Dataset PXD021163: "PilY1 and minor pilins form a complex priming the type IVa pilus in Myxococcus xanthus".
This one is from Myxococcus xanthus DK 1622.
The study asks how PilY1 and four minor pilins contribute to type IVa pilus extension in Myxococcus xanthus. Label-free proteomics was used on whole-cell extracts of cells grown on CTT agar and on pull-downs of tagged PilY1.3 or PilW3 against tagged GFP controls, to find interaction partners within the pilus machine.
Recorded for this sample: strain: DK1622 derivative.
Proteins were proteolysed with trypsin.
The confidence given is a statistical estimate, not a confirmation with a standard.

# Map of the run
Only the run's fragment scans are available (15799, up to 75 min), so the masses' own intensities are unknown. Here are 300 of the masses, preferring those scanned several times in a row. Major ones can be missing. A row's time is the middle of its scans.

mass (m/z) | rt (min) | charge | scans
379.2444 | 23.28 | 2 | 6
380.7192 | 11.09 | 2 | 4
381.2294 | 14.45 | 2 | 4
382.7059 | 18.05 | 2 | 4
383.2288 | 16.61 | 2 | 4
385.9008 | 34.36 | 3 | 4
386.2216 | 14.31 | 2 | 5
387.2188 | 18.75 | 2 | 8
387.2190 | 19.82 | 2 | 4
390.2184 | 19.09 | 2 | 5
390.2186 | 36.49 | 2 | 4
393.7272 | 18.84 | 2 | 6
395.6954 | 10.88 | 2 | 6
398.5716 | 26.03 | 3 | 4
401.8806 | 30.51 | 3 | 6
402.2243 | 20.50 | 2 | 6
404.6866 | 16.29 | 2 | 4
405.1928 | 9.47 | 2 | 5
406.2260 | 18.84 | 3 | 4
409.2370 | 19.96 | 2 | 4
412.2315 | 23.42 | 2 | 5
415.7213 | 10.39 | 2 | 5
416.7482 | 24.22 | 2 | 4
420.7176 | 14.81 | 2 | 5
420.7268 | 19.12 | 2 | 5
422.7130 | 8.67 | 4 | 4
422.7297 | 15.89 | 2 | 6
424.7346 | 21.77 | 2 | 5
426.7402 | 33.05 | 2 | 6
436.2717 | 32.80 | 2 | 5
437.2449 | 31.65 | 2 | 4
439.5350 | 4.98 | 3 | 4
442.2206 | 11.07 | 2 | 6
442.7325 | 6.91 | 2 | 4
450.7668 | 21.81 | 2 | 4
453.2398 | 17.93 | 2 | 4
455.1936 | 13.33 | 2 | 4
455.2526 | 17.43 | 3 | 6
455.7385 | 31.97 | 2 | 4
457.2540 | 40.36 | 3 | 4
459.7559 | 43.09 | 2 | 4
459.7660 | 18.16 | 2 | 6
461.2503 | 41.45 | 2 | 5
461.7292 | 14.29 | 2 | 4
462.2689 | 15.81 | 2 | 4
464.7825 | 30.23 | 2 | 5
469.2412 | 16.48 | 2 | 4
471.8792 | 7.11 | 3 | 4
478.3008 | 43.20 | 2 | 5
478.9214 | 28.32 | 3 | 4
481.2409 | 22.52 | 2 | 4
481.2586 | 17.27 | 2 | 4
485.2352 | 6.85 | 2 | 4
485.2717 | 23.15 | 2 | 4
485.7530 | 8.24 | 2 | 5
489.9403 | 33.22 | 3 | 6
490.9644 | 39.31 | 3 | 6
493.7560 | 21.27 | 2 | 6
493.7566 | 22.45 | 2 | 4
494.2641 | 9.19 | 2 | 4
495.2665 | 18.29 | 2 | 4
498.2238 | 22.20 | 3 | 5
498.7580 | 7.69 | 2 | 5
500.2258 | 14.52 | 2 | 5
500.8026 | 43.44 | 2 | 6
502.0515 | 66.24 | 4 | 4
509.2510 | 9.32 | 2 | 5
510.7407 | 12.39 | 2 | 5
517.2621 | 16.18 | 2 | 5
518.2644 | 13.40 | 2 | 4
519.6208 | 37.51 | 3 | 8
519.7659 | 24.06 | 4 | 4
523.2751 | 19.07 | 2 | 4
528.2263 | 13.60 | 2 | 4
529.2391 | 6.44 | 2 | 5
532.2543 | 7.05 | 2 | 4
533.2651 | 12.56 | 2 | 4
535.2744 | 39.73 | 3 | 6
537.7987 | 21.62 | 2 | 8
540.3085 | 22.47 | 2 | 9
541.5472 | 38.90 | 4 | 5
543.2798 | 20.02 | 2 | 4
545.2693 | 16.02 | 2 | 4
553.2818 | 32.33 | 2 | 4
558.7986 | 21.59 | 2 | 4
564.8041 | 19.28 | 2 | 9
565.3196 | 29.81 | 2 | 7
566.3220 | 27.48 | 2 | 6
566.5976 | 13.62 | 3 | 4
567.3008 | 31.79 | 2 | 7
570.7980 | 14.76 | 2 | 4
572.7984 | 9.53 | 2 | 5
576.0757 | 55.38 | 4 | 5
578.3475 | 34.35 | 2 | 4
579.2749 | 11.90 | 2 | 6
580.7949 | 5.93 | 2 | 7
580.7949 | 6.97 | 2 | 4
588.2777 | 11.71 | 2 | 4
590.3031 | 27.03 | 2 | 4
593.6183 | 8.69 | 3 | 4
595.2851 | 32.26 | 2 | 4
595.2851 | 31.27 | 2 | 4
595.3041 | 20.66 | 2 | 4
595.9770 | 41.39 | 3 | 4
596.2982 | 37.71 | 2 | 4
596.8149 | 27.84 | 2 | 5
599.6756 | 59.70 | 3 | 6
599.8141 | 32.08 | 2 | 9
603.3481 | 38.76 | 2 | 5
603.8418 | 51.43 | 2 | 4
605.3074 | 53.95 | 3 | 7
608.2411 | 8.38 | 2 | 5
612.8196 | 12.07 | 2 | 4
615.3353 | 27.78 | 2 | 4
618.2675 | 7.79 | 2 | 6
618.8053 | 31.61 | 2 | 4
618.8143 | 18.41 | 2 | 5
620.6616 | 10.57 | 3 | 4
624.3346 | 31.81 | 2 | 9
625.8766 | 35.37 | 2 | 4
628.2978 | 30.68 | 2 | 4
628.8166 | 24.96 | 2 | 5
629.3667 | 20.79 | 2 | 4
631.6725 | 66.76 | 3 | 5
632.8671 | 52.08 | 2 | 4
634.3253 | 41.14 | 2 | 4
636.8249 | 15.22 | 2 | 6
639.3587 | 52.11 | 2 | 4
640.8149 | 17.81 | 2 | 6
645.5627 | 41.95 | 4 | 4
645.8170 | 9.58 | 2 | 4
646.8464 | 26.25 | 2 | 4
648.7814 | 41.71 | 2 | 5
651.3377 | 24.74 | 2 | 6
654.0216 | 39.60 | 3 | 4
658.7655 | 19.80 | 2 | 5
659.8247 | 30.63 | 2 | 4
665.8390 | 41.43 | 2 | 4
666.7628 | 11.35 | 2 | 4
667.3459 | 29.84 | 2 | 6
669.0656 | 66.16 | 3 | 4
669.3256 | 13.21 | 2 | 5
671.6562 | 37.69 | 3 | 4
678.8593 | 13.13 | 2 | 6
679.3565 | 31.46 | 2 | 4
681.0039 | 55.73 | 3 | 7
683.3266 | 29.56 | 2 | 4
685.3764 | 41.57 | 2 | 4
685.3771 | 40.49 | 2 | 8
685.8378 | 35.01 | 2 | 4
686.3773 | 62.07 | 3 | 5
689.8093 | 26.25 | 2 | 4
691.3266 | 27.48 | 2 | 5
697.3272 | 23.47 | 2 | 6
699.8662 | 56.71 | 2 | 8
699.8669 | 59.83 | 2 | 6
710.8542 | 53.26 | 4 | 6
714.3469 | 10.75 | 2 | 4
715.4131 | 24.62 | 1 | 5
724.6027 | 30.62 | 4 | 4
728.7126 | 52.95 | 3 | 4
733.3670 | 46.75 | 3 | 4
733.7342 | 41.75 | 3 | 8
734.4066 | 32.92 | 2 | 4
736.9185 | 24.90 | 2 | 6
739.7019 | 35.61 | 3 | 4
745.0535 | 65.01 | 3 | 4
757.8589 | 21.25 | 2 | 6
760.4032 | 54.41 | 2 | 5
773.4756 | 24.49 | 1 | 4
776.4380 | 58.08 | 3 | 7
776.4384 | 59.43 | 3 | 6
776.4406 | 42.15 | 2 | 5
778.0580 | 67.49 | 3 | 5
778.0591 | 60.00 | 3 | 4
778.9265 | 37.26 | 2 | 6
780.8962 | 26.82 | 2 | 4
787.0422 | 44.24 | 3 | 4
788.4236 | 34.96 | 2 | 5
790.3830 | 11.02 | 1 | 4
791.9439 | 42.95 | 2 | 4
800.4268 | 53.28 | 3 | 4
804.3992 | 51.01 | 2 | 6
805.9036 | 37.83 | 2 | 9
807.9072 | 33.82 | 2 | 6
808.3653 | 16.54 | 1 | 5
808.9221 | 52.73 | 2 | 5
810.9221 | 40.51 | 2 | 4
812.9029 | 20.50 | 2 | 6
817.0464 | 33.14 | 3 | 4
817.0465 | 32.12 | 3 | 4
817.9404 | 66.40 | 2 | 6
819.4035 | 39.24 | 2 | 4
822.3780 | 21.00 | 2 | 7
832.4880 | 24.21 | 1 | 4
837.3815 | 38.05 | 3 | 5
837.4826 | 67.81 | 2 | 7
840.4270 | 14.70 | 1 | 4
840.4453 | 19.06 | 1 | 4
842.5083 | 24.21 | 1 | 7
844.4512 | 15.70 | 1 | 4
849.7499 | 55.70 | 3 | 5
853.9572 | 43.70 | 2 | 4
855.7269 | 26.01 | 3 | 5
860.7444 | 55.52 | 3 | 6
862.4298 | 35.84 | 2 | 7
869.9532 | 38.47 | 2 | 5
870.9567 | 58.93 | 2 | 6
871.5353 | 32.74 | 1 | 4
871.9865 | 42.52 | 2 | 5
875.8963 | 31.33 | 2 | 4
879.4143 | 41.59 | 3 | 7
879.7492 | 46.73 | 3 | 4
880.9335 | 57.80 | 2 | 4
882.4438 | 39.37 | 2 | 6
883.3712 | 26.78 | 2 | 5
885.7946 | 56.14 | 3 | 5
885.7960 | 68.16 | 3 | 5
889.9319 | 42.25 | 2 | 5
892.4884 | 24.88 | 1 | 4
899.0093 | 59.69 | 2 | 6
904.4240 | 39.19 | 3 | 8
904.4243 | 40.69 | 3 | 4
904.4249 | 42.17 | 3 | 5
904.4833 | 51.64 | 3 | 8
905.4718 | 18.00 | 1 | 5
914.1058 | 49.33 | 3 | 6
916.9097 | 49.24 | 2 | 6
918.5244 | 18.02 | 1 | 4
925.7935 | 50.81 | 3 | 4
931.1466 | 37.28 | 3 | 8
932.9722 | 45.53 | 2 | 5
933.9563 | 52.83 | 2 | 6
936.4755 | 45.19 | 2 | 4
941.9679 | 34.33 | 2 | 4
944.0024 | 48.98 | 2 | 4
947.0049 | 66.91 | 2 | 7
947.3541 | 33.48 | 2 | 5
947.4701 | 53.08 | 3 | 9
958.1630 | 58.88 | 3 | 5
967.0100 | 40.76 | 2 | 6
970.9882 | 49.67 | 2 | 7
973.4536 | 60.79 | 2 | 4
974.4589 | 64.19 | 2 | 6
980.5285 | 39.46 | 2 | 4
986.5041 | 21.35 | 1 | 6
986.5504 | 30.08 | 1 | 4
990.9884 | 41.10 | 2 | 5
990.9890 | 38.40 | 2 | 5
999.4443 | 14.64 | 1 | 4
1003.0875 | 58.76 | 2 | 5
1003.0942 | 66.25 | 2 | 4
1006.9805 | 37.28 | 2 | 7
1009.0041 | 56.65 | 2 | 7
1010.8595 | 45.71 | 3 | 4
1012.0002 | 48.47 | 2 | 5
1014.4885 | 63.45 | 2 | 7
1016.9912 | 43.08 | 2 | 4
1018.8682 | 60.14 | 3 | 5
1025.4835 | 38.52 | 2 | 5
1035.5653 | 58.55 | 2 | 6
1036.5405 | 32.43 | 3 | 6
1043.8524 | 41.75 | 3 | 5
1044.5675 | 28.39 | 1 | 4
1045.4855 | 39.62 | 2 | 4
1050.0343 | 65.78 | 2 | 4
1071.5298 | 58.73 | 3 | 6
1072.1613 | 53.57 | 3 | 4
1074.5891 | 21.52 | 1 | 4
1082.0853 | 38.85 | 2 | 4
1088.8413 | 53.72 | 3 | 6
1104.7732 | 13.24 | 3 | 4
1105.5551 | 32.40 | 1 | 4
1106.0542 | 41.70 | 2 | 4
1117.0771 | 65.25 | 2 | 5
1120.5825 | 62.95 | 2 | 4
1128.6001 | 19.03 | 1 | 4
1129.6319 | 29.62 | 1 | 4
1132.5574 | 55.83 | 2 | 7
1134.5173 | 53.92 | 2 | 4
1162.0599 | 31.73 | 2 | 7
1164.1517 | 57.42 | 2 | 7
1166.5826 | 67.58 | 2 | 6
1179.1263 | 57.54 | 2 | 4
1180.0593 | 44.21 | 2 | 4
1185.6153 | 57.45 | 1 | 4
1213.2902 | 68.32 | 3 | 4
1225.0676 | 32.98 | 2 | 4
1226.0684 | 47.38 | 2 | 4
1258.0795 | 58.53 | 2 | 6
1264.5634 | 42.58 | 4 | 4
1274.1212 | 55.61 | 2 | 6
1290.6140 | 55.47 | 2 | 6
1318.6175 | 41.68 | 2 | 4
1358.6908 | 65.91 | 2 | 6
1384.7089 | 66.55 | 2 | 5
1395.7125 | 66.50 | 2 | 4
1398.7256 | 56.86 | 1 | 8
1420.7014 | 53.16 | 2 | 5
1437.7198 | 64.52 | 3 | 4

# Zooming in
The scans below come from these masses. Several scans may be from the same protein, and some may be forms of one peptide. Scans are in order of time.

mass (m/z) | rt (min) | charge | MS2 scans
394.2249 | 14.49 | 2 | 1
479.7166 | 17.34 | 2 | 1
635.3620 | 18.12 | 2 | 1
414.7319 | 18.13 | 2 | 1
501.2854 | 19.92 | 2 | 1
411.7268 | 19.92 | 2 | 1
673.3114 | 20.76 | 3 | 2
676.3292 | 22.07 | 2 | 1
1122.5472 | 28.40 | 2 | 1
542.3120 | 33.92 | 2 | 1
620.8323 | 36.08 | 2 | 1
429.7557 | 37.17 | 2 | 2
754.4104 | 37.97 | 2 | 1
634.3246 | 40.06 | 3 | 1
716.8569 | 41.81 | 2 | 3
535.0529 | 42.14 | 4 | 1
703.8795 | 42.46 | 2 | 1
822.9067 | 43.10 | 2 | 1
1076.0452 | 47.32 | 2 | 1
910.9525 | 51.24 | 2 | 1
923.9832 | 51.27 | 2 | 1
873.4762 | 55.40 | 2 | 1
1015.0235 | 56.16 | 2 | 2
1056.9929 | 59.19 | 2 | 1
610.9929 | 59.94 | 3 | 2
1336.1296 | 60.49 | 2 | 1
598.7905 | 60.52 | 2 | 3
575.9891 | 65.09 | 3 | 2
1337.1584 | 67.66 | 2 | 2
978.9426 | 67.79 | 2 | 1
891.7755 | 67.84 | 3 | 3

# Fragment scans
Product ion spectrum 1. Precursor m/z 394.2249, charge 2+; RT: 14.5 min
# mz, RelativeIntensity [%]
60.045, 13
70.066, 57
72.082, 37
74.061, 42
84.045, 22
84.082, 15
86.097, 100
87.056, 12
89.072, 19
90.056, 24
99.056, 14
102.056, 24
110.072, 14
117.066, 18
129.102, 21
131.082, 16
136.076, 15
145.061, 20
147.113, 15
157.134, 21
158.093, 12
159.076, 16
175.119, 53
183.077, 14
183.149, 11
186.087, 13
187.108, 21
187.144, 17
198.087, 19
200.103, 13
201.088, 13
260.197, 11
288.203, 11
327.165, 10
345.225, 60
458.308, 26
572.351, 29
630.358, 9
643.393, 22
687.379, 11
Annotated peaks:
175.12 y1
288.20 y2
345.23 y3
458.31 y4
572.35 y5
643.39 y6
145.06 b2
158.09 y1-NH3
198.09 b3-H2O
117.07 a2
131.08 int. SA-CO
159.08 int. SA
186.09 int. AN
60.05 S immonium
86.10 L/I immonium
87.06 N immonium
Peptide call: GSANIGLR
Posterior probability: 0.99

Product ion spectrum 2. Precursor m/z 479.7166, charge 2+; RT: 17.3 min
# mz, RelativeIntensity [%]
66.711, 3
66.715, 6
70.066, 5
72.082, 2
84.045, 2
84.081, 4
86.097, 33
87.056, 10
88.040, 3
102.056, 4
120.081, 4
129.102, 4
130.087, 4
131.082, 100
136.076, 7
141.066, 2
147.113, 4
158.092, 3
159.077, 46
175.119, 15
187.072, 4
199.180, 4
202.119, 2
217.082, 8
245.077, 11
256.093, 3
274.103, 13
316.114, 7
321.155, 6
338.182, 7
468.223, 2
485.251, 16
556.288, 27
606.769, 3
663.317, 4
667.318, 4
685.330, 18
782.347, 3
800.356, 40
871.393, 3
Annotated peaks:
175.12 y1
338.18 y2
485.25 y3
556.29 y4
685.33 y5
800.36 y6
871.39 y7
159.08 b2
274.10 b3
158.09 y1-NH3
321.16 y2-NH3
468.22 y3-NH3
667.32 y5-H2O
782.35 y6-H2O
141.07 b2-H2O
256.09 b3-H2O
131.08 a2
187.07 int. AD
217.08 int. DE-CO
245.08 int. DE
316.11 int. ADE
84.05 E-H2O immonium
88.04 D immonium
102.06 E immonium
120.08 F immonium
136.08 Y immonium
Peptide call: SADEAFYR
Posterior probability: 0.99

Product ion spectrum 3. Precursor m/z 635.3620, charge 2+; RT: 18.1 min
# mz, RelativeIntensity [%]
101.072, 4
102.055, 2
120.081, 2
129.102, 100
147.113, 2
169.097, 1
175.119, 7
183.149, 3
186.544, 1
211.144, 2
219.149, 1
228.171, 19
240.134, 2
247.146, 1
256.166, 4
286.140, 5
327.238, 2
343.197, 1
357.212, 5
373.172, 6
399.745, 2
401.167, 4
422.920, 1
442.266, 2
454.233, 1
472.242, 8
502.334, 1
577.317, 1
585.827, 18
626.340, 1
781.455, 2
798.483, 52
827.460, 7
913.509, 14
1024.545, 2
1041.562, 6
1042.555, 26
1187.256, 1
Annotated peaks:
175.12 y1
502.33 y4
798.48 y7
399.75 y7^2
913.51 y8
1042.56 y9
585.83 y10^2
228.17 b2
357.21 b3
472.24 b4
781.46 y7-NH3
1024.55 y9-H2O
577.32 y10-NH3^2
211.14 b2-NH3
454.23 b4-H2O
373.17 int. KED
101.07 Q immonium
102.06 E immonium
Peptide call: VKEDPQATLIR
Posterior probability: 0.99

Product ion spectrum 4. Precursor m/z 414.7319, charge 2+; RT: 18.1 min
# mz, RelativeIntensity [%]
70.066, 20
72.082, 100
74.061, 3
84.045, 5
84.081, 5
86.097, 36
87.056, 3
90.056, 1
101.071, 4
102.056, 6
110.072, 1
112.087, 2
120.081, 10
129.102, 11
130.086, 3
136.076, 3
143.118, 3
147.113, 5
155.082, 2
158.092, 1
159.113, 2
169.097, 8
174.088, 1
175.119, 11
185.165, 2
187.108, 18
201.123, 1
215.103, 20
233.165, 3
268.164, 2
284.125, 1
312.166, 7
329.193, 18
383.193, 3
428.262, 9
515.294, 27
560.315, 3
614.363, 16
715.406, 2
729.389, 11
Annotated peaks:
175.12 y1
329.19 y3
428.26 y4
515.29 y5
614.36 y6
729.39 y7
215.10 b2
158.09 y1-NH3
312.17 y3-NH3
383.19 b4-H2O
187.11 a2
155.08 int. PG
70.07 P immonium
72.08 V immonium
112.09 R-NH3 immonium
Peptide call: VDVSVPGR
Posterior probability: 0.99

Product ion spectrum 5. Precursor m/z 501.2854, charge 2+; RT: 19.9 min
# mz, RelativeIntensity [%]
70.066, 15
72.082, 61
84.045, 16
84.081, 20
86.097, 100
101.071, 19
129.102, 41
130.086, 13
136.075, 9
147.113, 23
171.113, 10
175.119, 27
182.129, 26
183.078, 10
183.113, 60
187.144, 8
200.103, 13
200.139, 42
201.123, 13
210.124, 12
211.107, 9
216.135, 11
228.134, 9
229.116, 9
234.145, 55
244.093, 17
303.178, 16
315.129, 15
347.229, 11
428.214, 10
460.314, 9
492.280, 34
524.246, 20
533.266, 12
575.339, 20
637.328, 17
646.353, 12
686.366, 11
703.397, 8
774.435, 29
Annotated peaks:
147.11 y1
234.15 y2
347.23 y3
460.31 y4
575.34 y5
703.40 y6
774.44 y7
228.13 b2
129.10 y1-H2O
130.09 y1-NH3
216.14 y2-H2O
686.37 y6-NH3
210.12 b2-H2O
211.11 b2-NH3
524.25 b5-H2O
637.33 b6-H2O
101.07 a1
200.14 a2
492.28 prec-H2O^2
171.11 int. VA
183.11 int. IS-H2O
200.10 int. AQ
201.12 int. IS
229.12 int. DL
244.09 int. QD
315.13 int. AQD
428.21 int. AQDL
72.08 V immonium
84.05 Q-NH3 immonium
84.08 K-NH3 immonium
86.10 L/I immonium
Peptide call: QVAQDLISK
Posterior probability: 0.99

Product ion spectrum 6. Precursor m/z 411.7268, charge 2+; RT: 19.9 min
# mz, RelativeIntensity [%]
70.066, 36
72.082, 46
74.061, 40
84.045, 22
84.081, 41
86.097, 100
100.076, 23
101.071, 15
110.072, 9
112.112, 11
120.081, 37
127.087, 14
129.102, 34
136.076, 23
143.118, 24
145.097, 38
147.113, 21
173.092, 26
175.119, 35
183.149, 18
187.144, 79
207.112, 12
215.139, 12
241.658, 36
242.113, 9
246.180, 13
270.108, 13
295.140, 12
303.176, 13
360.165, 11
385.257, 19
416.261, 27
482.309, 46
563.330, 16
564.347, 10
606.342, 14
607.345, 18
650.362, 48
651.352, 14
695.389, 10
Annotated peaks:
175.12 y1
303.18 y2
416.26 y3
563.33 y4
650.36 y5
173.09 b2
242.11 b3-H2O
145.10 a2
74.06 T immonium
84.05 Q-NH3 immonium
86.10 L/I immonium
101.07 Q immonium
120.08 F immonium
Peptide call: ATSFLQR
Posterior probability: 0.99

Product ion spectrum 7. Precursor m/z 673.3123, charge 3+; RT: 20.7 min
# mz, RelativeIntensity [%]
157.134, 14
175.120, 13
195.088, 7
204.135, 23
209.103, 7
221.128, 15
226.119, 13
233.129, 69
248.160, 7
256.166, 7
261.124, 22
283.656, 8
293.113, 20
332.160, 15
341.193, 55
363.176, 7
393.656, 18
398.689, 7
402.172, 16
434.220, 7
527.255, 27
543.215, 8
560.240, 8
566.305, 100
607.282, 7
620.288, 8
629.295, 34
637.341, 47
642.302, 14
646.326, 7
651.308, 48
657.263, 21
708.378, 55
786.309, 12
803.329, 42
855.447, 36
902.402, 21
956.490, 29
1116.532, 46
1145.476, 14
Annotated peaks:
204.14 y2
341.19 y3
566.31 y5
283.66 y5^2
637.34 y6
708.38 y7
855.45 y8
956.49 y9
1116.53 y10
261.12 b2
332.16 b3
560.24 b6
803.33 b8
902.40 b9
543.22 b6-NH3
657.26 b7-NH3
786.31 b8-NH3
1145.48 b11-H2O
233.13 a2
195.09 int. HG
226.12 int. PQ
363.18 int. PQH
Peptide call: PYAGGNNEVC[Carbamidomethyl]TFAAPQHGK
Posterior probability: 0.90

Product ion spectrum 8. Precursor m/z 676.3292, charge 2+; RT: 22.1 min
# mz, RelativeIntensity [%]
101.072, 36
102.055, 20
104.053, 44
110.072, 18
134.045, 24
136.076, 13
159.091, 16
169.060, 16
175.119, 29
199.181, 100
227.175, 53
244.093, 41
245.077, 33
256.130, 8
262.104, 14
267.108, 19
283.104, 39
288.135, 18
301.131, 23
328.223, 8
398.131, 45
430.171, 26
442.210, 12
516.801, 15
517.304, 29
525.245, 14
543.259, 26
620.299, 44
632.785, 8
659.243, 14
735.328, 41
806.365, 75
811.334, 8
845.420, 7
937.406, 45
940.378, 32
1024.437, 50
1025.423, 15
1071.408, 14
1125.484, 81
Annotated peaks:
175.12 y1
620.30 y5
735.33 y6
806.37 y7
937.41 y8
1024.44 y9
1125.48 y10
227.18 b2
328.22 b3
199.18 a2
101.07 Q immonium
102.06 E immonium
104.05 M immonium
Peptide call: LLTSMADSTQER
Posterior probability: 0.99

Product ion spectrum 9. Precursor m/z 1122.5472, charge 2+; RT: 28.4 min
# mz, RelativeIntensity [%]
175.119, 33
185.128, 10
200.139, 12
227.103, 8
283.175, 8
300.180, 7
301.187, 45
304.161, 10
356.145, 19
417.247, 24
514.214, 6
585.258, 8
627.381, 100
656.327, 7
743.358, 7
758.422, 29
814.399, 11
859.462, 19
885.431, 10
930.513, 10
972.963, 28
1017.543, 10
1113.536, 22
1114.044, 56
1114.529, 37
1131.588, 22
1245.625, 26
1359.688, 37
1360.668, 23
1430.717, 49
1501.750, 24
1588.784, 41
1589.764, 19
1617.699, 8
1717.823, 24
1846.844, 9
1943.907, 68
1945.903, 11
Annotated peaks:
175.12 y1
304.16 y2
417.25 y3
627.38 y5
758.42 y6
859.46 y7
930.51 y8
1017.54 y9
1131.59 y10
1245.63 y11
1359.69 y12
1430.72 y13
1501.75 y14
1588.78 y15
1717.82 y16
1846.84 y17
1943.91 y18
200.14 b2
301.19 b3
656.33 b6
743.36 b7
814.40 b8
885.43 b9
1113.54 b11
1617.70 b16
283.18 b3-H2O
1114.04 prec-NH3^2
227.10 int. PE
356.15 int. PEE
514.21 int. PEESA
Peptide call: KATPEESAANNNSATMPILER
Posterior probability: 0.99

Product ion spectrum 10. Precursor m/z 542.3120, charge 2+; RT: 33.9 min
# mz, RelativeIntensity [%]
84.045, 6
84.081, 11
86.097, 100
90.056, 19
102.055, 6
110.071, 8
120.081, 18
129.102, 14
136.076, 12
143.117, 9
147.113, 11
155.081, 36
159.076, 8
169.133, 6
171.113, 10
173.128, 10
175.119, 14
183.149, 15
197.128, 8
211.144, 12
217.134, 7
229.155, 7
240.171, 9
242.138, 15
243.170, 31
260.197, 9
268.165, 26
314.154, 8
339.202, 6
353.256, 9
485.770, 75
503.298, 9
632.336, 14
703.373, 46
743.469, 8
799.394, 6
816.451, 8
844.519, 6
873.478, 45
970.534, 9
Annotated peaks:
175.12 y1
503.30 y4
632.34 y5
703.37 y6
816.45 y7
873.48 y8
970.53 y9
485.77 y9^2
211.14 b2
268.17 b3
183.15 a2
240.17 a3
143.12 int. GI-CO
155.08 int. PG
171.11 int. GI
339.20 int. PGIA
84.05 E-H2O immonium
86.10 L/I immonium
102.06 E immonium
Peptide call: LPGIAEQLSR
Posterior probability: 0.99

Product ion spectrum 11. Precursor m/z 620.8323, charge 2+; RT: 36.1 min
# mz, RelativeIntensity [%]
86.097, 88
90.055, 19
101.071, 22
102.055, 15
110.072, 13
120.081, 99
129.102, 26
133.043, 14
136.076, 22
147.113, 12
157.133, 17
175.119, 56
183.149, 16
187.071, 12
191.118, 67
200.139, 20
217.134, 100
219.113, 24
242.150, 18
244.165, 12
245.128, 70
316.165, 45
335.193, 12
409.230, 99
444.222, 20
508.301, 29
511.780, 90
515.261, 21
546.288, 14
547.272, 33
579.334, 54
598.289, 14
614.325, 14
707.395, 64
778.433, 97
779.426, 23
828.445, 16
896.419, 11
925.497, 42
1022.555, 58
Annotated peaks:
175.12 y1
409.23 y3
508.30 y4
579.33 y5
707.40 y6
778.43 y7
925.50 y8
1022.56 y9
511.78 y9^2
219.11 b2
316.17 b3
191.12 a2
217.13 int. FP-CO
245.13 int. FP
444.22 int. PFAQ
515.26 int. PFAQA
101.07 Q immonium
110.07 H immonium
120.08 F immonium
Peptide call: AFPFAQAVPHR
Posterior probability: 0.99

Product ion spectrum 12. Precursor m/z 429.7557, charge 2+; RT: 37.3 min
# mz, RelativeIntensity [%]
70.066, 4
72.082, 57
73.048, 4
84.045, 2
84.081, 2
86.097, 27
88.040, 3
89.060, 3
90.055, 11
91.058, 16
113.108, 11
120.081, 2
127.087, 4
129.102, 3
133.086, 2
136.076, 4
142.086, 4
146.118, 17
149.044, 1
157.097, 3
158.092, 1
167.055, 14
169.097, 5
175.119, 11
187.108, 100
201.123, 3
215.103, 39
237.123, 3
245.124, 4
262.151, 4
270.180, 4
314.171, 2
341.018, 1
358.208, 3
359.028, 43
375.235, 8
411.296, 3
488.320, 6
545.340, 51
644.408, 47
Annotated peaks:
175.12 y1
262.15 y2
375.24 y3
488.32 y4
545.34 y5
644.41 y6
215.10 b2
314.17 b3
158.09 y1-NH3
245.12 y2-NH3
358.21 y3-NH3
88.04 a1
187.11 a2
129.10 int. VG-CO
157.10 int. VG
201.12 int. LS
270.18 int. VGL
72.08 V immonium
86.10 L/I immonium
Peptide call: DVVGLLSR
Posterior probability: 0.99

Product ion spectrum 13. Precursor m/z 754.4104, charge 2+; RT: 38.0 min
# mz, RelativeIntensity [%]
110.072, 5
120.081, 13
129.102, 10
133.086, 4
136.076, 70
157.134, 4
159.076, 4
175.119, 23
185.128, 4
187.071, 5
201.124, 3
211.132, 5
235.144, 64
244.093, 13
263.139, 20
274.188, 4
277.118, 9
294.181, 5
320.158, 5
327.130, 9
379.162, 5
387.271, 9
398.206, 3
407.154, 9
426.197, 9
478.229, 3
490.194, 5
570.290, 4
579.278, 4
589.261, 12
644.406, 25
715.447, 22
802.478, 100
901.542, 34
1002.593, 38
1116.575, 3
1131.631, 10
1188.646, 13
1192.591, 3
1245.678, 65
Annotated peaks:
175.12 y1
274.19 y2
387.27 y3
644.41 y6
715.45 y7
802.48 y8
901.54 y9
1002.59 y10
1131.63 y11
1188.65 y12
1245.68 y13
263.14 b2
320.16 b3
589.26 b6-H2O
235.14 a2
159.08 int. SA
187.07 int. GE
201.12 int. TV
244.09 int. GGE
407.15 int. YGGE
136.08 Y immonium
Peptide call: VYGGETVSAGSILVR
Posterior probability: 0.99

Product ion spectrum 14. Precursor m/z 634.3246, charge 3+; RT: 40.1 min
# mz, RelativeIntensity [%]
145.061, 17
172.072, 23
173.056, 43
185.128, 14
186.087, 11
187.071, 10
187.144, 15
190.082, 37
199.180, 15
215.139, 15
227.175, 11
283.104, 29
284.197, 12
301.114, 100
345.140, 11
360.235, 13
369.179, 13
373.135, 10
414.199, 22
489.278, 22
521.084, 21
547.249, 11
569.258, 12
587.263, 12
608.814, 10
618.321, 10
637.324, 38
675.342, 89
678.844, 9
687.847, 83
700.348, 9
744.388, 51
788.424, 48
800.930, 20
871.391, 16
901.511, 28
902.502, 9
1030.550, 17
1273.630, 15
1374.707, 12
Annotated peaks:
360.24 y3
489.28 y4
618.32 y5
675.34 y6
788.42 y7
901.51 y8
1030.55 y9
608.81 y11^2
1273.63 y12
637.32 y12^2
687.85 y13^2
744.39 y14^2
800.93 y15^2
173.06 b2
301.11 b3
414.20 b4
678.84 y13-H2O^2
283.10 b3-H2O
145.06 a2
186.09 int. GQ
187.07 int. GE
187.14 int. LT-CO
199.18 int. LL-CO
215.14 int. LT
227.18 int. LL
284.20 int. LLG
345.14 int. TGGE
373.14 int. GGEE
Peptide call: DGQLLTGGEELLGEEGRK
Posterior probability: 0.99

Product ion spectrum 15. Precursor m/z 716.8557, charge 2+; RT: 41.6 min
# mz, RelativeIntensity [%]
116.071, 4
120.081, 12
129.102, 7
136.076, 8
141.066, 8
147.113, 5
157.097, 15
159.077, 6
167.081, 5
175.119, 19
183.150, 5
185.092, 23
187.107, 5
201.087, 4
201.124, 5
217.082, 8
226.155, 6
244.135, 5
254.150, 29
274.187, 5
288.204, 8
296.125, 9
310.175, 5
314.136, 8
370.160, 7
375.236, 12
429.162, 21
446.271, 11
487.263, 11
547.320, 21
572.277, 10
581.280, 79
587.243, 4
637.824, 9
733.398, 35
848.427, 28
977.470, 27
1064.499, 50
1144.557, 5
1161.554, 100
Annotated peaks:
175.12 y1
288.20 y2
375.24 y3
446.27 y4
547.32 y5
733.40 y6
848.43 y7
977.47 y8
1064.50 y9
1161.55 y10
581.28 y10^2
637.82 y11^2
159.08 b2
572.28 y10-H2O^2
141.07 b2-H2O
254.15 b3-H2O
157.10 int. PS-CO
167.08 int. PS-H2O
185.09 int. PS
201.12 int. SL
217.08 int. SE
296.13 int. PSE-H2O
314.14 int. PSE
429.16 int. PSED
Peptide call: GTLPSEDWTASLR
Posterior probability: 0.99

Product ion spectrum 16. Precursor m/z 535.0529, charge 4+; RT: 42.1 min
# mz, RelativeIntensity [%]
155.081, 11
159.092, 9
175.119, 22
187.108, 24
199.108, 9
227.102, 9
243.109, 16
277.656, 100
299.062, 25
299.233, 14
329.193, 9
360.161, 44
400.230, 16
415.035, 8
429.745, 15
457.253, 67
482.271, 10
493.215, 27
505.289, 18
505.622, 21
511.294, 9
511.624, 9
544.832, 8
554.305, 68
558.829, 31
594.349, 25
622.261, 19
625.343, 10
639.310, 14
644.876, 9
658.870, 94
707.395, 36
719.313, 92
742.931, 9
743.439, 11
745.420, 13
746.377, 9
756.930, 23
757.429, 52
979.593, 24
Annotated peaks:
175.12 y1
329.19 y3
400.23 y4
457.25 y5
554.31 y6
277.66 y6^2
625.34 y7
482.27 b4
979.59 b9
558.83 b10^2
594.35 b11^2
658.87 b12^2
707.40 b13^2
756.93 b14^2
155.08 int. PG
199.11 int. EP-CO
227.10 int. EP
Peptide call: RPLDTLLGLHAEPVAPGAGPR
Posterior probability: 0.99

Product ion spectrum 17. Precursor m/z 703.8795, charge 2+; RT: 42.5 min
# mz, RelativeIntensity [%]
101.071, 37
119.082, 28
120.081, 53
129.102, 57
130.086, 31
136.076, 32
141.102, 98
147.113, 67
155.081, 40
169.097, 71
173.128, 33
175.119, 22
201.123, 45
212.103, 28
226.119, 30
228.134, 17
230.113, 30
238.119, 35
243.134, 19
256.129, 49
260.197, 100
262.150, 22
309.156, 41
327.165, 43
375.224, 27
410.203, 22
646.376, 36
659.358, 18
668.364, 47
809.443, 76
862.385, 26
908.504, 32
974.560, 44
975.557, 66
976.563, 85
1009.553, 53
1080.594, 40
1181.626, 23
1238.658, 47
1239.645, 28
Annotated peaks:
147.11 y1
260.20 y2
375.22 y3
646.38 y6
809.44 y7
908.50 y8
1009.55 y9
1080.59 y10
1238.66 y12
668.36 y13^2
169.10 b2
226.12 b3
327.17 b4
129.10 y1-H2O
130.09 y1-NH3
659.36 y13-H2O^2
309.16 b4-H2O
141.10 a2
155.08 int. PG
173.13 int. TV-CO
201.12 int. TV
212.10 int. GTA-H2O
230.11 int. GTA
238.12 int. PGT-H2O
256.13 int. PGT
136.08 Y immonium
Peptide call: APGTATVYSALDLK
Posterior probability: 0.99

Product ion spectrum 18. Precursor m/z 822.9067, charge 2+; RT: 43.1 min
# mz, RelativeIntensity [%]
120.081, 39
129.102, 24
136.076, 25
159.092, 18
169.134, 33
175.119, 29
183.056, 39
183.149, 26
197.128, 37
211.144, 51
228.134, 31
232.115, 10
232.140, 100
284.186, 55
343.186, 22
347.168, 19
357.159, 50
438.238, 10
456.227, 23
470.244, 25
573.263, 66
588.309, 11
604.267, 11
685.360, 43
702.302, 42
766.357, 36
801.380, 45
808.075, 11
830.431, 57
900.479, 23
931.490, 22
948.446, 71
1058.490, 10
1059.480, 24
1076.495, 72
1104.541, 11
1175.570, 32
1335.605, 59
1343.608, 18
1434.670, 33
Annotated peaks:
175.12 y1
232.14 y2
347.17 y3
573.26 y5
702.30 y6
801.38 y7
948.45 y8
1076.50 y9
1175.57 y10
1335.61 y11
1434.67 y12
766.36 y13^2
211.14 b2
470.24 b4
1058.49 y9-H2O
1059.48 y9-NH3
183.15 a2
169.13 int. PV-CO
197.13 int. PV
228.13 int. VQ
357.16 int. PVC[Carbamidomethyl]
456.23 int. PVC[Carbamidomethyl]V
120.08 F immonium
Peptide call: IPVC[Carbamidomethyl]VQFVEPEDGR
Posterior probability: 0.99

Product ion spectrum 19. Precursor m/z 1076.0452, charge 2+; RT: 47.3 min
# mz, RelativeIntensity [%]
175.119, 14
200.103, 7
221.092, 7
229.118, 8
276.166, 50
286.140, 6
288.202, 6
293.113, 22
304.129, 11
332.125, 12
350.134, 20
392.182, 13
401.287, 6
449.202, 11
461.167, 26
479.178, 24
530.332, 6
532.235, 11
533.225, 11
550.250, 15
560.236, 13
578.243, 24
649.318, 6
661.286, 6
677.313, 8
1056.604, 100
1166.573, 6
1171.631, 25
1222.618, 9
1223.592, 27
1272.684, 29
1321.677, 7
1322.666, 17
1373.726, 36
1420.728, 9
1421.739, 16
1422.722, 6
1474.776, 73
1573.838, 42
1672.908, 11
Annotated peaks:
175.12 y1
288.20 y2
401.29 y3
530.33 y4
1056.60 y9
1171.63 y10
1272.68 y11
1373.73 y12
1474.78 y13
1573.84 y14
1672.91 y15
350.13 b3
479.18 b4
578.24 b5
677.31 b6
332.13 b3-H2O
461.17 b4-H2O
560.24 b5-H2O
550.25 a5
649.32 a6
221.09 int. GY
229.12 int. EV
293.11 int. YE
392.18 int. YEV
449.20 int. GYEV
Peptide call: EGYEVVTTTDPTQTVEILR
Posterior probability: 0.99

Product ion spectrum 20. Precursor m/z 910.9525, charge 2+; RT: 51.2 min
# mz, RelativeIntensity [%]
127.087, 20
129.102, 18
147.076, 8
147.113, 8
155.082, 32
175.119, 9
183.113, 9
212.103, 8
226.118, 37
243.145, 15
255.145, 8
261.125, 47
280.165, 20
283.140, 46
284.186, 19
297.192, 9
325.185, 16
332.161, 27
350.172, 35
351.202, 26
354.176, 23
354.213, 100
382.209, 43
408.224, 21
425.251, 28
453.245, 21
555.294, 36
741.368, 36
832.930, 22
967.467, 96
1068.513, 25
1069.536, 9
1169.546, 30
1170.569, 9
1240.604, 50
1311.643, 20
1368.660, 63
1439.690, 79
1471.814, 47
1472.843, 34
Annotated peaks:
147.11 y1
351.20 y3
555.29 y5
741.37 y6
967.47 y8
1068.51 y9
1169.55 y10
1240.60 y11
1311.64 y12
1368.66 y13
1439.69 y14
155.08 b2
226.12 b3
283.14 b4
382.21 b5
453.25 b6
129.10 y1-H2O
127.09 a2
255.15 a4
354.21 a5
425.25 a6
325.19 int. PAGV
Peptide call: GPAGVAGAATTPEWGFGFK
Posterior probability: 0.99

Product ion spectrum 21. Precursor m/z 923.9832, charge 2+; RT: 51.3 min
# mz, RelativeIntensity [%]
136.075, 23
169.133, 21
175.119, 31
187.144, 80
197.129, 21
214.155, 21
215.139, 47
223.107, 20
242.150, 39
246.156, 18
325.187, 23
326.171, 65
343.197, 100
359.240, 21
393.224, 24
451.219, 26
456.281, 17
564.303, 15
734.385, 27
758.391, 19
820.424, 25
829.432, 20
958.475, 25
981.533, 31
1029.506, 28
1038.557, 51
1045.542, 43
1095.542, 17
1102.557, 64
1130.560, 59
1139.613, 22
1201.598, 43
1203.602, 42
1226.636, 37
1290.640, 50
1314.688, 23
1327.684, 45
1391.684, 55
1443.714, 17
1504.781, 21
Annotated peaks:
175.12 y1
246.16 y2
359.24 y3
734.39 y6
1045.54 y9
1102.56 y10
1203.60 y11
1290.64 y12
1391.68 y13
1504.78 y14
215.14 b2
343.20 b3
456.28 b4
1038.56 y10-CH4SO
1139.61 y11-CH4SO
1226.64 y12-CH4SO
1327.68 y13-CH4SO
197.13 b2-H2O
325.19 b3-H2O
326.17 b3-NH3
981.53 b10-NH3
187.14 a2
214.16 int. IQ-CO
242.15 int. IQ
Peptide call: TIQLTSTGPVDLM[Oxidation]DLAR
Posterior probability: 0.99

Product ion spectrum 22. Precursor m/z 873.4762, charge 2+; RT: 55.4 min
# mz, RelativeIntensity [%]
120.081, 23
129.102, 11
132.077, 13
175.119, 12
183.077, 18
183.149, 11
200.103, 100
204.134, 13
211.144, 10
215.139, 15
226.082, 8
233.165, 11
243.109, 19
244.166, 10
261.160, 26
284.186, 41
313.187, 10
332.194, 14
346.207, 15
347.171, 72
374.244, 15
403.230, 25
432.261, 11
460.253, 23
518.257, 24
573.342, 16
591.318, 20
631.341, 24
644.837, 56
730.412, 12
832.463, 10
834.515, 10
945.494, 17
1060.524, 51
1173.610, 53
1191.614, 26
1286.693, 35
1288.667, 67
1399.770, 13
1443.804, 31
Annotated peaks:
204.13 y2
332.19 y3
403.23 y4
518.26 y5
631.34 y6
730.41 y7
945.49 y9
1060.52 y10
1173.61 y11
1286.69 y12
1399.77 y13
200.10 b2
347.17 b3
460.25 b4
573.34 b5
129.10 y1-H2O
183.08 b2-NH3
432.26 a4
233.17 int. FL-CO
261.16 int. FL
374.24 int. FLL
120.08 F immonium
Peptide call: AQFLLIDSQVLDAQGK
Posterior probability: 0.99

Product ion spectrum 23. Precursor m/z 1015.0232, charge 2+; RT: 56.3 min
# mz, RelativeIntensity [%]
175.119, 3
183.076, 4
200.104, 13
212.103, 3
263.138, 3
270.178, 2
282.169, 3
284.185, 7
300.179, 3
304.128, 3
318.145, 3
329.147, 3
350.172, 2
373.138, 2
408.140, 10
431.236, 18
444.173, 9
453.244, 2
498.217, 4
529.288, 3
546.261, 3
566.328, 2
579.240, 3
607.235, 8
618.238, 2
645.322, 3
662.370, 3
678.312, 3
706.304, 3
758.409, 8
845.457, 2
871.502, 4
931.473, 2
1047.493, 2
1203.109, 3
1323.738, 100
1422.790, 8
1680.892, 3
Annotated peaks:
175.12 y1
431.24 y4
546.26 y5
645.32 y6
758.41 y7
871.50 y8
1323.74 y12
662.37 y12^2
1422.79 y13
200.10 b2
329.15 b3
444.17 b4
607.24 b5
706.30 b6
183.08 b2-NH3
579.24 a5
678.31 a6
212.10 int. PN
263.14 int. YV
373.14 int. QED
408.14 int. EDY
453.24 int. PNLQ
566.33 int. PNLQL
Peptide call: AQEDYVPNLQLLVDQGAR
Posterior probability: 0.99

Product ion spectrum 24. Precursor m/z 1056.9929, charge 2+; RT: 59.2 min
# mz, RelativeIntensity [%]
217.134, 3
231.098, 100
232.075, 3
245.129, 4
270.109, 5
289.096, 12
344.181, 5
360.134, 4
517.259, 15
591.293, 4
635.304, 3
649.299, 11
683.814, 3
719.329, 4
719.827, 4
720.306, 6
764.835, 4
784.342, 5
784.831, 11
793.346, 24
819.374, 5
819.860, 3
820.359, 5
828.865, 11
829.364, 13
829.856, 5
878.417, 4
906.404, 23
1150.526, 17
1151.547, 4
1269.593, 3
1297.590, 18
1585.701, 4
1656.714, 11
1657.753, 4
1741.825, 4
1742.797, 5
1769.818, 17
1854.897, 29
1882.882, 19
Annotated peaks:
231.10 y2
344.18 y3
591.29 b5
819.37 b7
906.40 b8
1150.53 b10
1297.59 b11
649.30 b11^2
764.84 b13^2
1585.70 b14
793.35 b14^2
1656.71 b15
828.87 b15^2
1769.82 b16
1882.88 b17
720.31 b12-H2O^2
784.34 b14-H2O^2
784.83 b14-NH3^2
819.86 b15-H2O^2
820.36 b15-NH3^2
878.42 a8
1269.59 a11
1854.90 a17
217.13 int. PF-CO
232.08 int. C[Carbamidomethyl]A
245.13 int. PF
289.10 int. C[Carbamidomethyl]AG
360.13 int. C[Carbamidomethyl]AGA
829.36 b15^2 13C
Peptide call: RTFGENNSPFFC[Carbamidomethyl]AGALIPD
Posterior probability: 0.99

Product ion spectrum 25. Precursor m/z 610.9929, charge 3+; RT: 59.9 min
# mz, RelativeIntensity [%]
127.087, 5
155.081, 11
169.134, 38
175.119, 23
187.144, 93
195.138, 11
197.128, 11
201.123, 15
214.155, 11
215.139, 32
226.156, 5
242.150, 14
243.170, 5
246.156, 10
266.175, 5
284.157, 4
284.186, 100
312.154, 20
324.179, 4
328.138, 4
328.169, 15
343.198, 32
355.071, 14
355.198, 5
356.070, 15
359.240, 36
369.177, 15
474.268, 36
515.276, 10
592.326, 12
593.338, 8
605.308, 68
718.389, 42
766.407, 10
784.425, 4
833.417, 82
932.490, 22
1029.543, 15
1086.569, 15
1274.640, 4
Against scan 21, the neutral mass is about 15.99 Da lighter. Recurring here: scan 21's b2, b3, y1, y2 and y3. Shifted by that mass: scan 21's y6 to 718.39, y9 to 1029.54, y10 to 1086.57, y12 to 1274.64.
Annotated peaks:
175.12 y1
246.16 y2
359.24 y3
474.27 y4
605.31 y5
718.39 y6
833.42 y7
932.49 y8
1029.54 y9
515.28 y9^2
1086.57 y10
1274.64 y12
215.14 b2
343.20 b3
197.13 b2-H2O
784.43 b8-H2O
187.14 a2
127.09 int. GP-CO
155.08 int. GP
214.16 int. IQ-CO
242.15 int. IQ
312.15 int. PVD
355.20 int. TGPV
369.18 int. GPVD
Peptide call: TIQLTSTGPVDLMDLAR
Posterior probability: 0.99

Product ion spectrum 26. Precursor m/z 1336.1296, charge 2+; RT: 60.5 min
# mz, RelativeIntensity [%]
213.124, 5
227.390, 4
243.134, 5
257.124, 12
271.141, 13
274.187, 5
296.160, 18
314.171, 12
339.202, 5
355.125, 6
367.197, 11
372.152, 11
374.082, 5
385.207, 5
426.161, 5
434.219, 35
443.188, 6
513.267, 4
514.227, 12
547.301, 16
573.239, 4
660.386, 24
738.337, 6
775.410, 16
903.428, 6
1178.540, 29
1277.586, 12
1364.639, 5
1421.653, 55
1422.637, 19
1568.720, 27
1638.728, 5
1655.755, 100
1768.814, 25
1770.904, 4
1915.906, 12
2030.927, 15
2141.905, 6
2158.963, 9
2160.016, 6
Annotated peaks:
274.19 y2
434.22 y3
547.30 y4
660.39 y5
775.41 y6
1178.54 y9
1277.59 y10
1364.64 y11
1421.65 y12
1568.72 y13
1655.76 y14
1768.81 y15
1915.91 y16
2030.93 y17
243.13 b2
314.17 b3
385.21 b4
513.27 b5
903.43 b8
1638.73 y14-NH3
296.16 b3-H2O
367.20 b4-H2O
738.34 b7-H2O
257.12 int. QQ
271.14 int. AAQ
372.15 int. QQD
443.19 int. AQQD
Peptide call: EIAAQQDFISFGSVNC[Carbamidomethyl]EDLIC[Carbamidomethyl]VR
Posterior probability: 0.99

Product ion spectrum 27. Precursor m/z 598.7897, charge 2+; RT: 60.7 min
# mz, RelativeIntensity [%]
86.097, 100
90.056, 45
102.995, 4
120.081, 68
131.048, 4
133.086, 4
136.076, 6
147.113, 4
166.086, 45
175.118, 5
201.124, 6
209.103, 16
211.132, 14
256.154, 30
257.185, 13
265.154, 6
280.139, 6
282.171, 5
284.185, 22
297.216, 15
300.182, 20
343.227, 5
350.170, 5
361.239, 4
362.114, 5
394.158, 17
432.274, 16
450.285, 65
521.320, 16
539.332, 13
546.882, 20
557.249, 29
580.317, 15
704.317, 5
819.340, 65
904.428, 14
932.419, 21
Annotated peaks:
166.09 y1
265.15 y2
209.10 b2
280.14 b3
557.25 b5
704.32 b6
819.34 b7
932.42 b8
904.43 a8
86.10 L/I immonium
120.08 F immonium
136.08 Y immonium
Peptide call: AHANYFDLVF
Posterior probability: 0.99

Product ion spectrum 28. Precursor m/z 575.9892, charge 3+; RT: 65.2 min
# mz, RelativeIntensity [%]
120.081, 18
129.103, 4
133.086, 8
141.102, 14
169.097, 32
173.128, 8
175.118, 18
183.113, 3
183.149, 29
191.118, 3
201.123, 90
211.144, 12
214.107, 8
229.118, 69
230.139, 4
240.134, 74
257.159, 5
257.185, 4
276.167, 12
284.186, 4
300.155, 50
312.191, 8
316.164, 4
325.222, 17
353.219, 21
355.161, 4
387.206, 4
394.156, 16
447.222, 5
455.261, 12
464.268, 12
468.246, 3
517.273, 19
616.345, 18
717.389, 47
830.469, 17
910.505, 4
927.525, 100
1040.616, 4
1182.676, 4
Annotated peaks:
175.12 y1
517.27 y4
616.35 y5
717.39 y6
830.47 y7
927.53 y8
464.27 y8^2
1040.62 y9
1182.68 y11
229.12 b2
300.16 b3
447.22 b4
910.51 y8-NH3
455.26 y8-H2O^2
201.12 a2
141.10 int. PA-CO
169.10 int. PA
183.15 int. LP-CO
211.14 int. LP
240.13 int. PAA
312.19 int. PLT
316.16 int. AFP
353.22 int. PAAL
120.08 F immonium
Peptide call: DLAFPAALPLTVNVER
Posterior probability: 0.99

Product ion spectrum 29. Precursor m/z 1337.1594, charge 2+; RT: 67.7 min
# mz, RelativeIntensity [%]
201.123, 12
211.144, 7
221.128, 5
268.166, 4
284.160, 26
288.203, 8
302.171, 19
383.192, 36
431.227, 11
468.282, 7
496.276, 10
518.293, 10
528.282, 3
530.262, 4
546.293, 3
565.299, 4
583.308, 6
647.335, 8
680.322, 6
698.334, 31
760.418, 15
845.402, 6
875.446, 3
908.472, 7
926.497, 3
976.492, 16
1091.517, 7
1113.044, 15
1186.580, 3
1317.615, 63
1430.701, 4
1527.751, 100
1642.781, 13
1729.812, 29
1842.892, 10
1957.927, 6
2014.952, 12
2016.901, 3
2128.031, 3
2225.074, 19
Annotated peaks:
288.20 y2
518.29 y4
647.34 y5
760.42 y6
875.45 y7
976.49 y8
1091.52 y9
1317.62 y11
1430.70 y12
1527.75 y13
1642.78 y14
1729.81 y15
1842.89 y16
1957.93 y17
2014.95 y18
2128.03 y19
2225.07 y20
1113.04 y20^2
1186.58 y21^2
201.12 b2
302.17 b3
546.29 b5
284.16 b3-H2O
431.23 b4-H2O
528.28 b5-H2O
926.50 b9-H2O
211.14 int. PL
268.17 int. PLG
383.19 int. PLGD
496.28 int. PLGDI
583.31 int. PLGDIS
Peptide call: SITFPLGDISDPLPEDTDIETELR
Posterior probability: 0.99

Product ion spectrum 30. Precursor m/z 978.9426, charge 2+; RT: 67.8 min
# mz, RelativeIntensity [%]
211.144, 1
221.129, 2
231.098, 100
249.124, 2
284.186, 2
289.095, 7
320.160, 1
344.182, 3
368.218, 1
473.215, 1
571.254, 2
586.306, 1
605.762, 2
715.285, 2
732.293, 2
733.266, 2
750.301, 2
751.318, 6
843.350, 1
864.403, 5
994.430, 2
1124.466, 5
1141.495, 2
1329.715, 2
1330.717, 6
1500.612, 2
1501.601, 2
Compared with scan 24, the neutral mass is about 156.10 Da lighter. Shared peaks include scan 24's y2 and y3. Shifted by that mass: scan 24's b8 to 750.30 (b7 here), b10 to 994.43 (b9 here), b11 to 1141.50 (b10 here), b15 to 1500.61 (b14 here).
Annotated peaks:
231.10 y2
344.18 y3
249.12 b2
750.30 b7
994.43 b9
1141.50 b10
1500.61 b14
732.29 b7-H2O
1124.47 b10-NH3
221.13 a2
211.14 int. IP
289.10 int. C[Carbamidomethyl]AG
Peptide call: TFGENNSPFFC[Carbamidomethyl]AGALIPD
Posterior probability: 0.90

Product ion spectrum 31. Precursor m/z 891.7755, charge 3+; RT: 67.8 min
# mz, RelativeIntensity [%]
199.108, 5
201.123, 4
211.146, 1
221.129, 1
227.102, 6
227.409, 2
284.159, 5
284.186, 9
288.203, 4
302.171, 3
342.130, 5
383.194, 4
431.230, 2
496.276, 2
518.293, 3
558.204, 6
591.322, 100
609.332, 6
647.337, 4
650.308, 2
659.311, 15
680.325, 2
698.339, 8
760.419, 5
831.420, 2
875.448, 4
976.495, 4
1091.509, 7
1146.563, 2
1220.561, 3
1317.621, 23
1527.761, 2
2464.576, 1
The same neutral mass as scan 29, in a different charge state and at about the same time. The peaks in common include that scan's y4, y5, y6, y7, y8, y9, y11 and y13.
Annotated peaks:
288.20 y2
518.29 y4
647.34 y5
760.42 y6
875.45 y7
976.50 y8
1091.51 y9
1220.56 y10
1317.62 y11
659.31 y11^2
1527.76 y13
201.12 b2
302.17 b3
831.42 b8
1146.56 b11
650.31 y11-H2O^2
284.16 b3-H2O
431.23 b4-H2O
342.13 int. PED
383.19 int. PLGD
496.28 int. PLGDI
558.20 int. PEDTD
Peptide call: SITFPLGDISDPLPEDTDIETELR
Posterior probability: 0.99

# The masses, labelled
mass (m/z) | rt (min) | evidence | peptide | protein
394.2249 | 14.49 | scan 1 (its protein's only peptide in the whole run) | GSANIGLR | Tetratricopeptide repeat protein (Q1D935) (rests on one peptide)
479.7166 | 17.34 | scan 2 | SADEAFYR | agmO
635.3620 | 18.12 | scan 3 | VKEDPQATLIR | Transporter, CorA metal ion transporter family (Q1D795)
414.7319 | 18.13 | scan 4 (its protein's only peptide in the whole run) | VDVSVPGR | Sigma 54 modulation protein (Q1DF46) (rests on one peptide)
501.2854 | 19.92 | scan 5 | QVAQDLISK | Lipoprotein, BMP family (Q1D0H4)
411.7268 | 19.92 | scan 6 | ATSFLQR | DUF192 domain-containing protein (Q1DAP9)
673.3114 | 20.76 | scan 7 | PYAGGNNEVC[Carbamidomethyl]TFAAPQHGK | fibA
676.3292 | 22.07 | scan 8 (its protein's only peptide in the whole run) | LLTSMADSTQER | Uncharacterized protein (Q1D453) (rests on one peptide)
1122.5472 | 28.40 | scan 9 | KATPEESAANNNSATMPILER | agmO
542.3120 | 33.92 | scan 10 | LPGIAEQLSR | General secretion pathway protein L (Q1D9F0)
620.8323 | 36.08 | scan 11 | AFPFAQAVPHR | DAGKc domain-containing protein (Q1CWB7)
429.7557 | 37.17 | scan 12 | DVVGLLSR | Transporter, CorA metal ion transporter family (Q1D795)
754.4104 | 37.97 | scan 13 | VYGGETVSAGSILVR | rpmA
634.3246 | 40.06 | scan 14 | DGQLLTGGEELLGEEGRK | Transporter, CorA metal ion transporter family (Q1D795)
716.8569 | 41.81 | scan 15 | GTLPSEDWTASLR | Lipoprotein (Q1CYN2)
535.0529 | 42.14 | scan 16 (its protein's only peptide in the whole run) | RPLDTLLGLHAEPVAPGAGPR | Rieske domain-containing protein (Q1CWA3) (rests on one peptide)
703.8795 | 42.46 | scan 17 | APGTATVYSALDLK | Serine/threonine protein kinase (Q1D3X2)
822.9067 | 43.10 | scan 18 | IPVC[Carbamidomethyl]VQFVEPEDGR | Serine/threonine protein kinase (Q1D3X2)
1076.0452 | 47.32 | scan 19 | EGYEVVTTTDPTQTVEILR | DNA-binding response regulator (Q1D0U2)
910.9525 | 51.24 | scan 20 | GPAGVAGAATTPEWGFGFK | DAGKc domain-containing protein (Q1CWB7)
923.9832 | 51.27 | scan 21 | TIQLTSTGPVDLM[Oxidation]DLAR | Lipoprotein (Q1CYN2)
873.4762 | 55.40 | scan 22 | AQFLLIDSQVLDAQGK | Lipoprotein, BMP family (Q1D0H4)
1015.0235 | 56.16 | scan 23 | AQEDYVPNLQLLVDQGAR | Lipoprotein, BMP family (Q1D0H4)
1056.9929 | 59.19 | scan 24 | RTFGENNSPFFC[Carbamidomethyl]AGALIPD | agmO
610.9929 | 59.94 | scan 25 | TIQLTSTGPVDLMDLAR | Lipoprotein (Q1CYN2)
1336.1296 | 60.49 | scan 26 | EIAAQQDFISFGSVNC[Carbamidomethyl]EDLIC[Carbamidomethyl]VR | agmO
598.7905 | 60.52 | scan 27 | AHANYFDLVF | Lipoprotein (Q1CYN2)
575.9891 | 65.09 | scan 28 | DLAFPAALPLTVNVER | Lipoprotein (Q1CYN2)
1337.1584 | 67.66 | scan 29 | SITFPLGDISDPLPEDTDIETELR | Lipoprotein (Q1CYN2)
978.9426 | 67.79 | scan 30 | TFGENNSPFFC[Carbamidomethyl]AGALIPD | agmO
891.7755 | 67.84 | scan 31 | SITFPLGDISDPLPEDTDIETELR | Lipoprotein (Q1CYN2)

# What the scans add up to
- Scans 2, 9, 24, 26 and 30: 5 peptides of Adventurous gliding motility protein AgmO (agmO, Q1D9B6). These scans cover residues 47-90 and 158-184 of its 184 residues.
- Scans 3, 12 and 14: 3 peptides of Transporter, CorA metal ion transporter family (MXAN_3279, Q1D795). These scans cover residues 21-38, 132-142 and 208-215 of its 326 residues.
- Scans 5, 22 and 23: 3 peptides of Lipoprotein, BMP family (MXAN_5711, Q1D0H4). These scans cover residues 117-134, 157-172 and 255-263 of its 396 residues.
- Scans 11 and 20: 2 peptides of DAGKc domain-containing protein (MXAN_7193, Q1CWB7). These scans cover residues 229-258 of its 342 residues.
- Scans 15, 21, 25, 27, 28, 29 and 31: 5 peptides of Lipoprotein (MXAN_6367, Q1CYN2). These scans cover residues 40-79, 125-141, 153-165 and 172-181 of its 181 residues.
- Scans 17 and 18: 2 peptides of Serine/threonine protein kinase (MXAN_4482, Q1D3X2). These scans cover residues 607-620 and 631-644 of its 650 residues.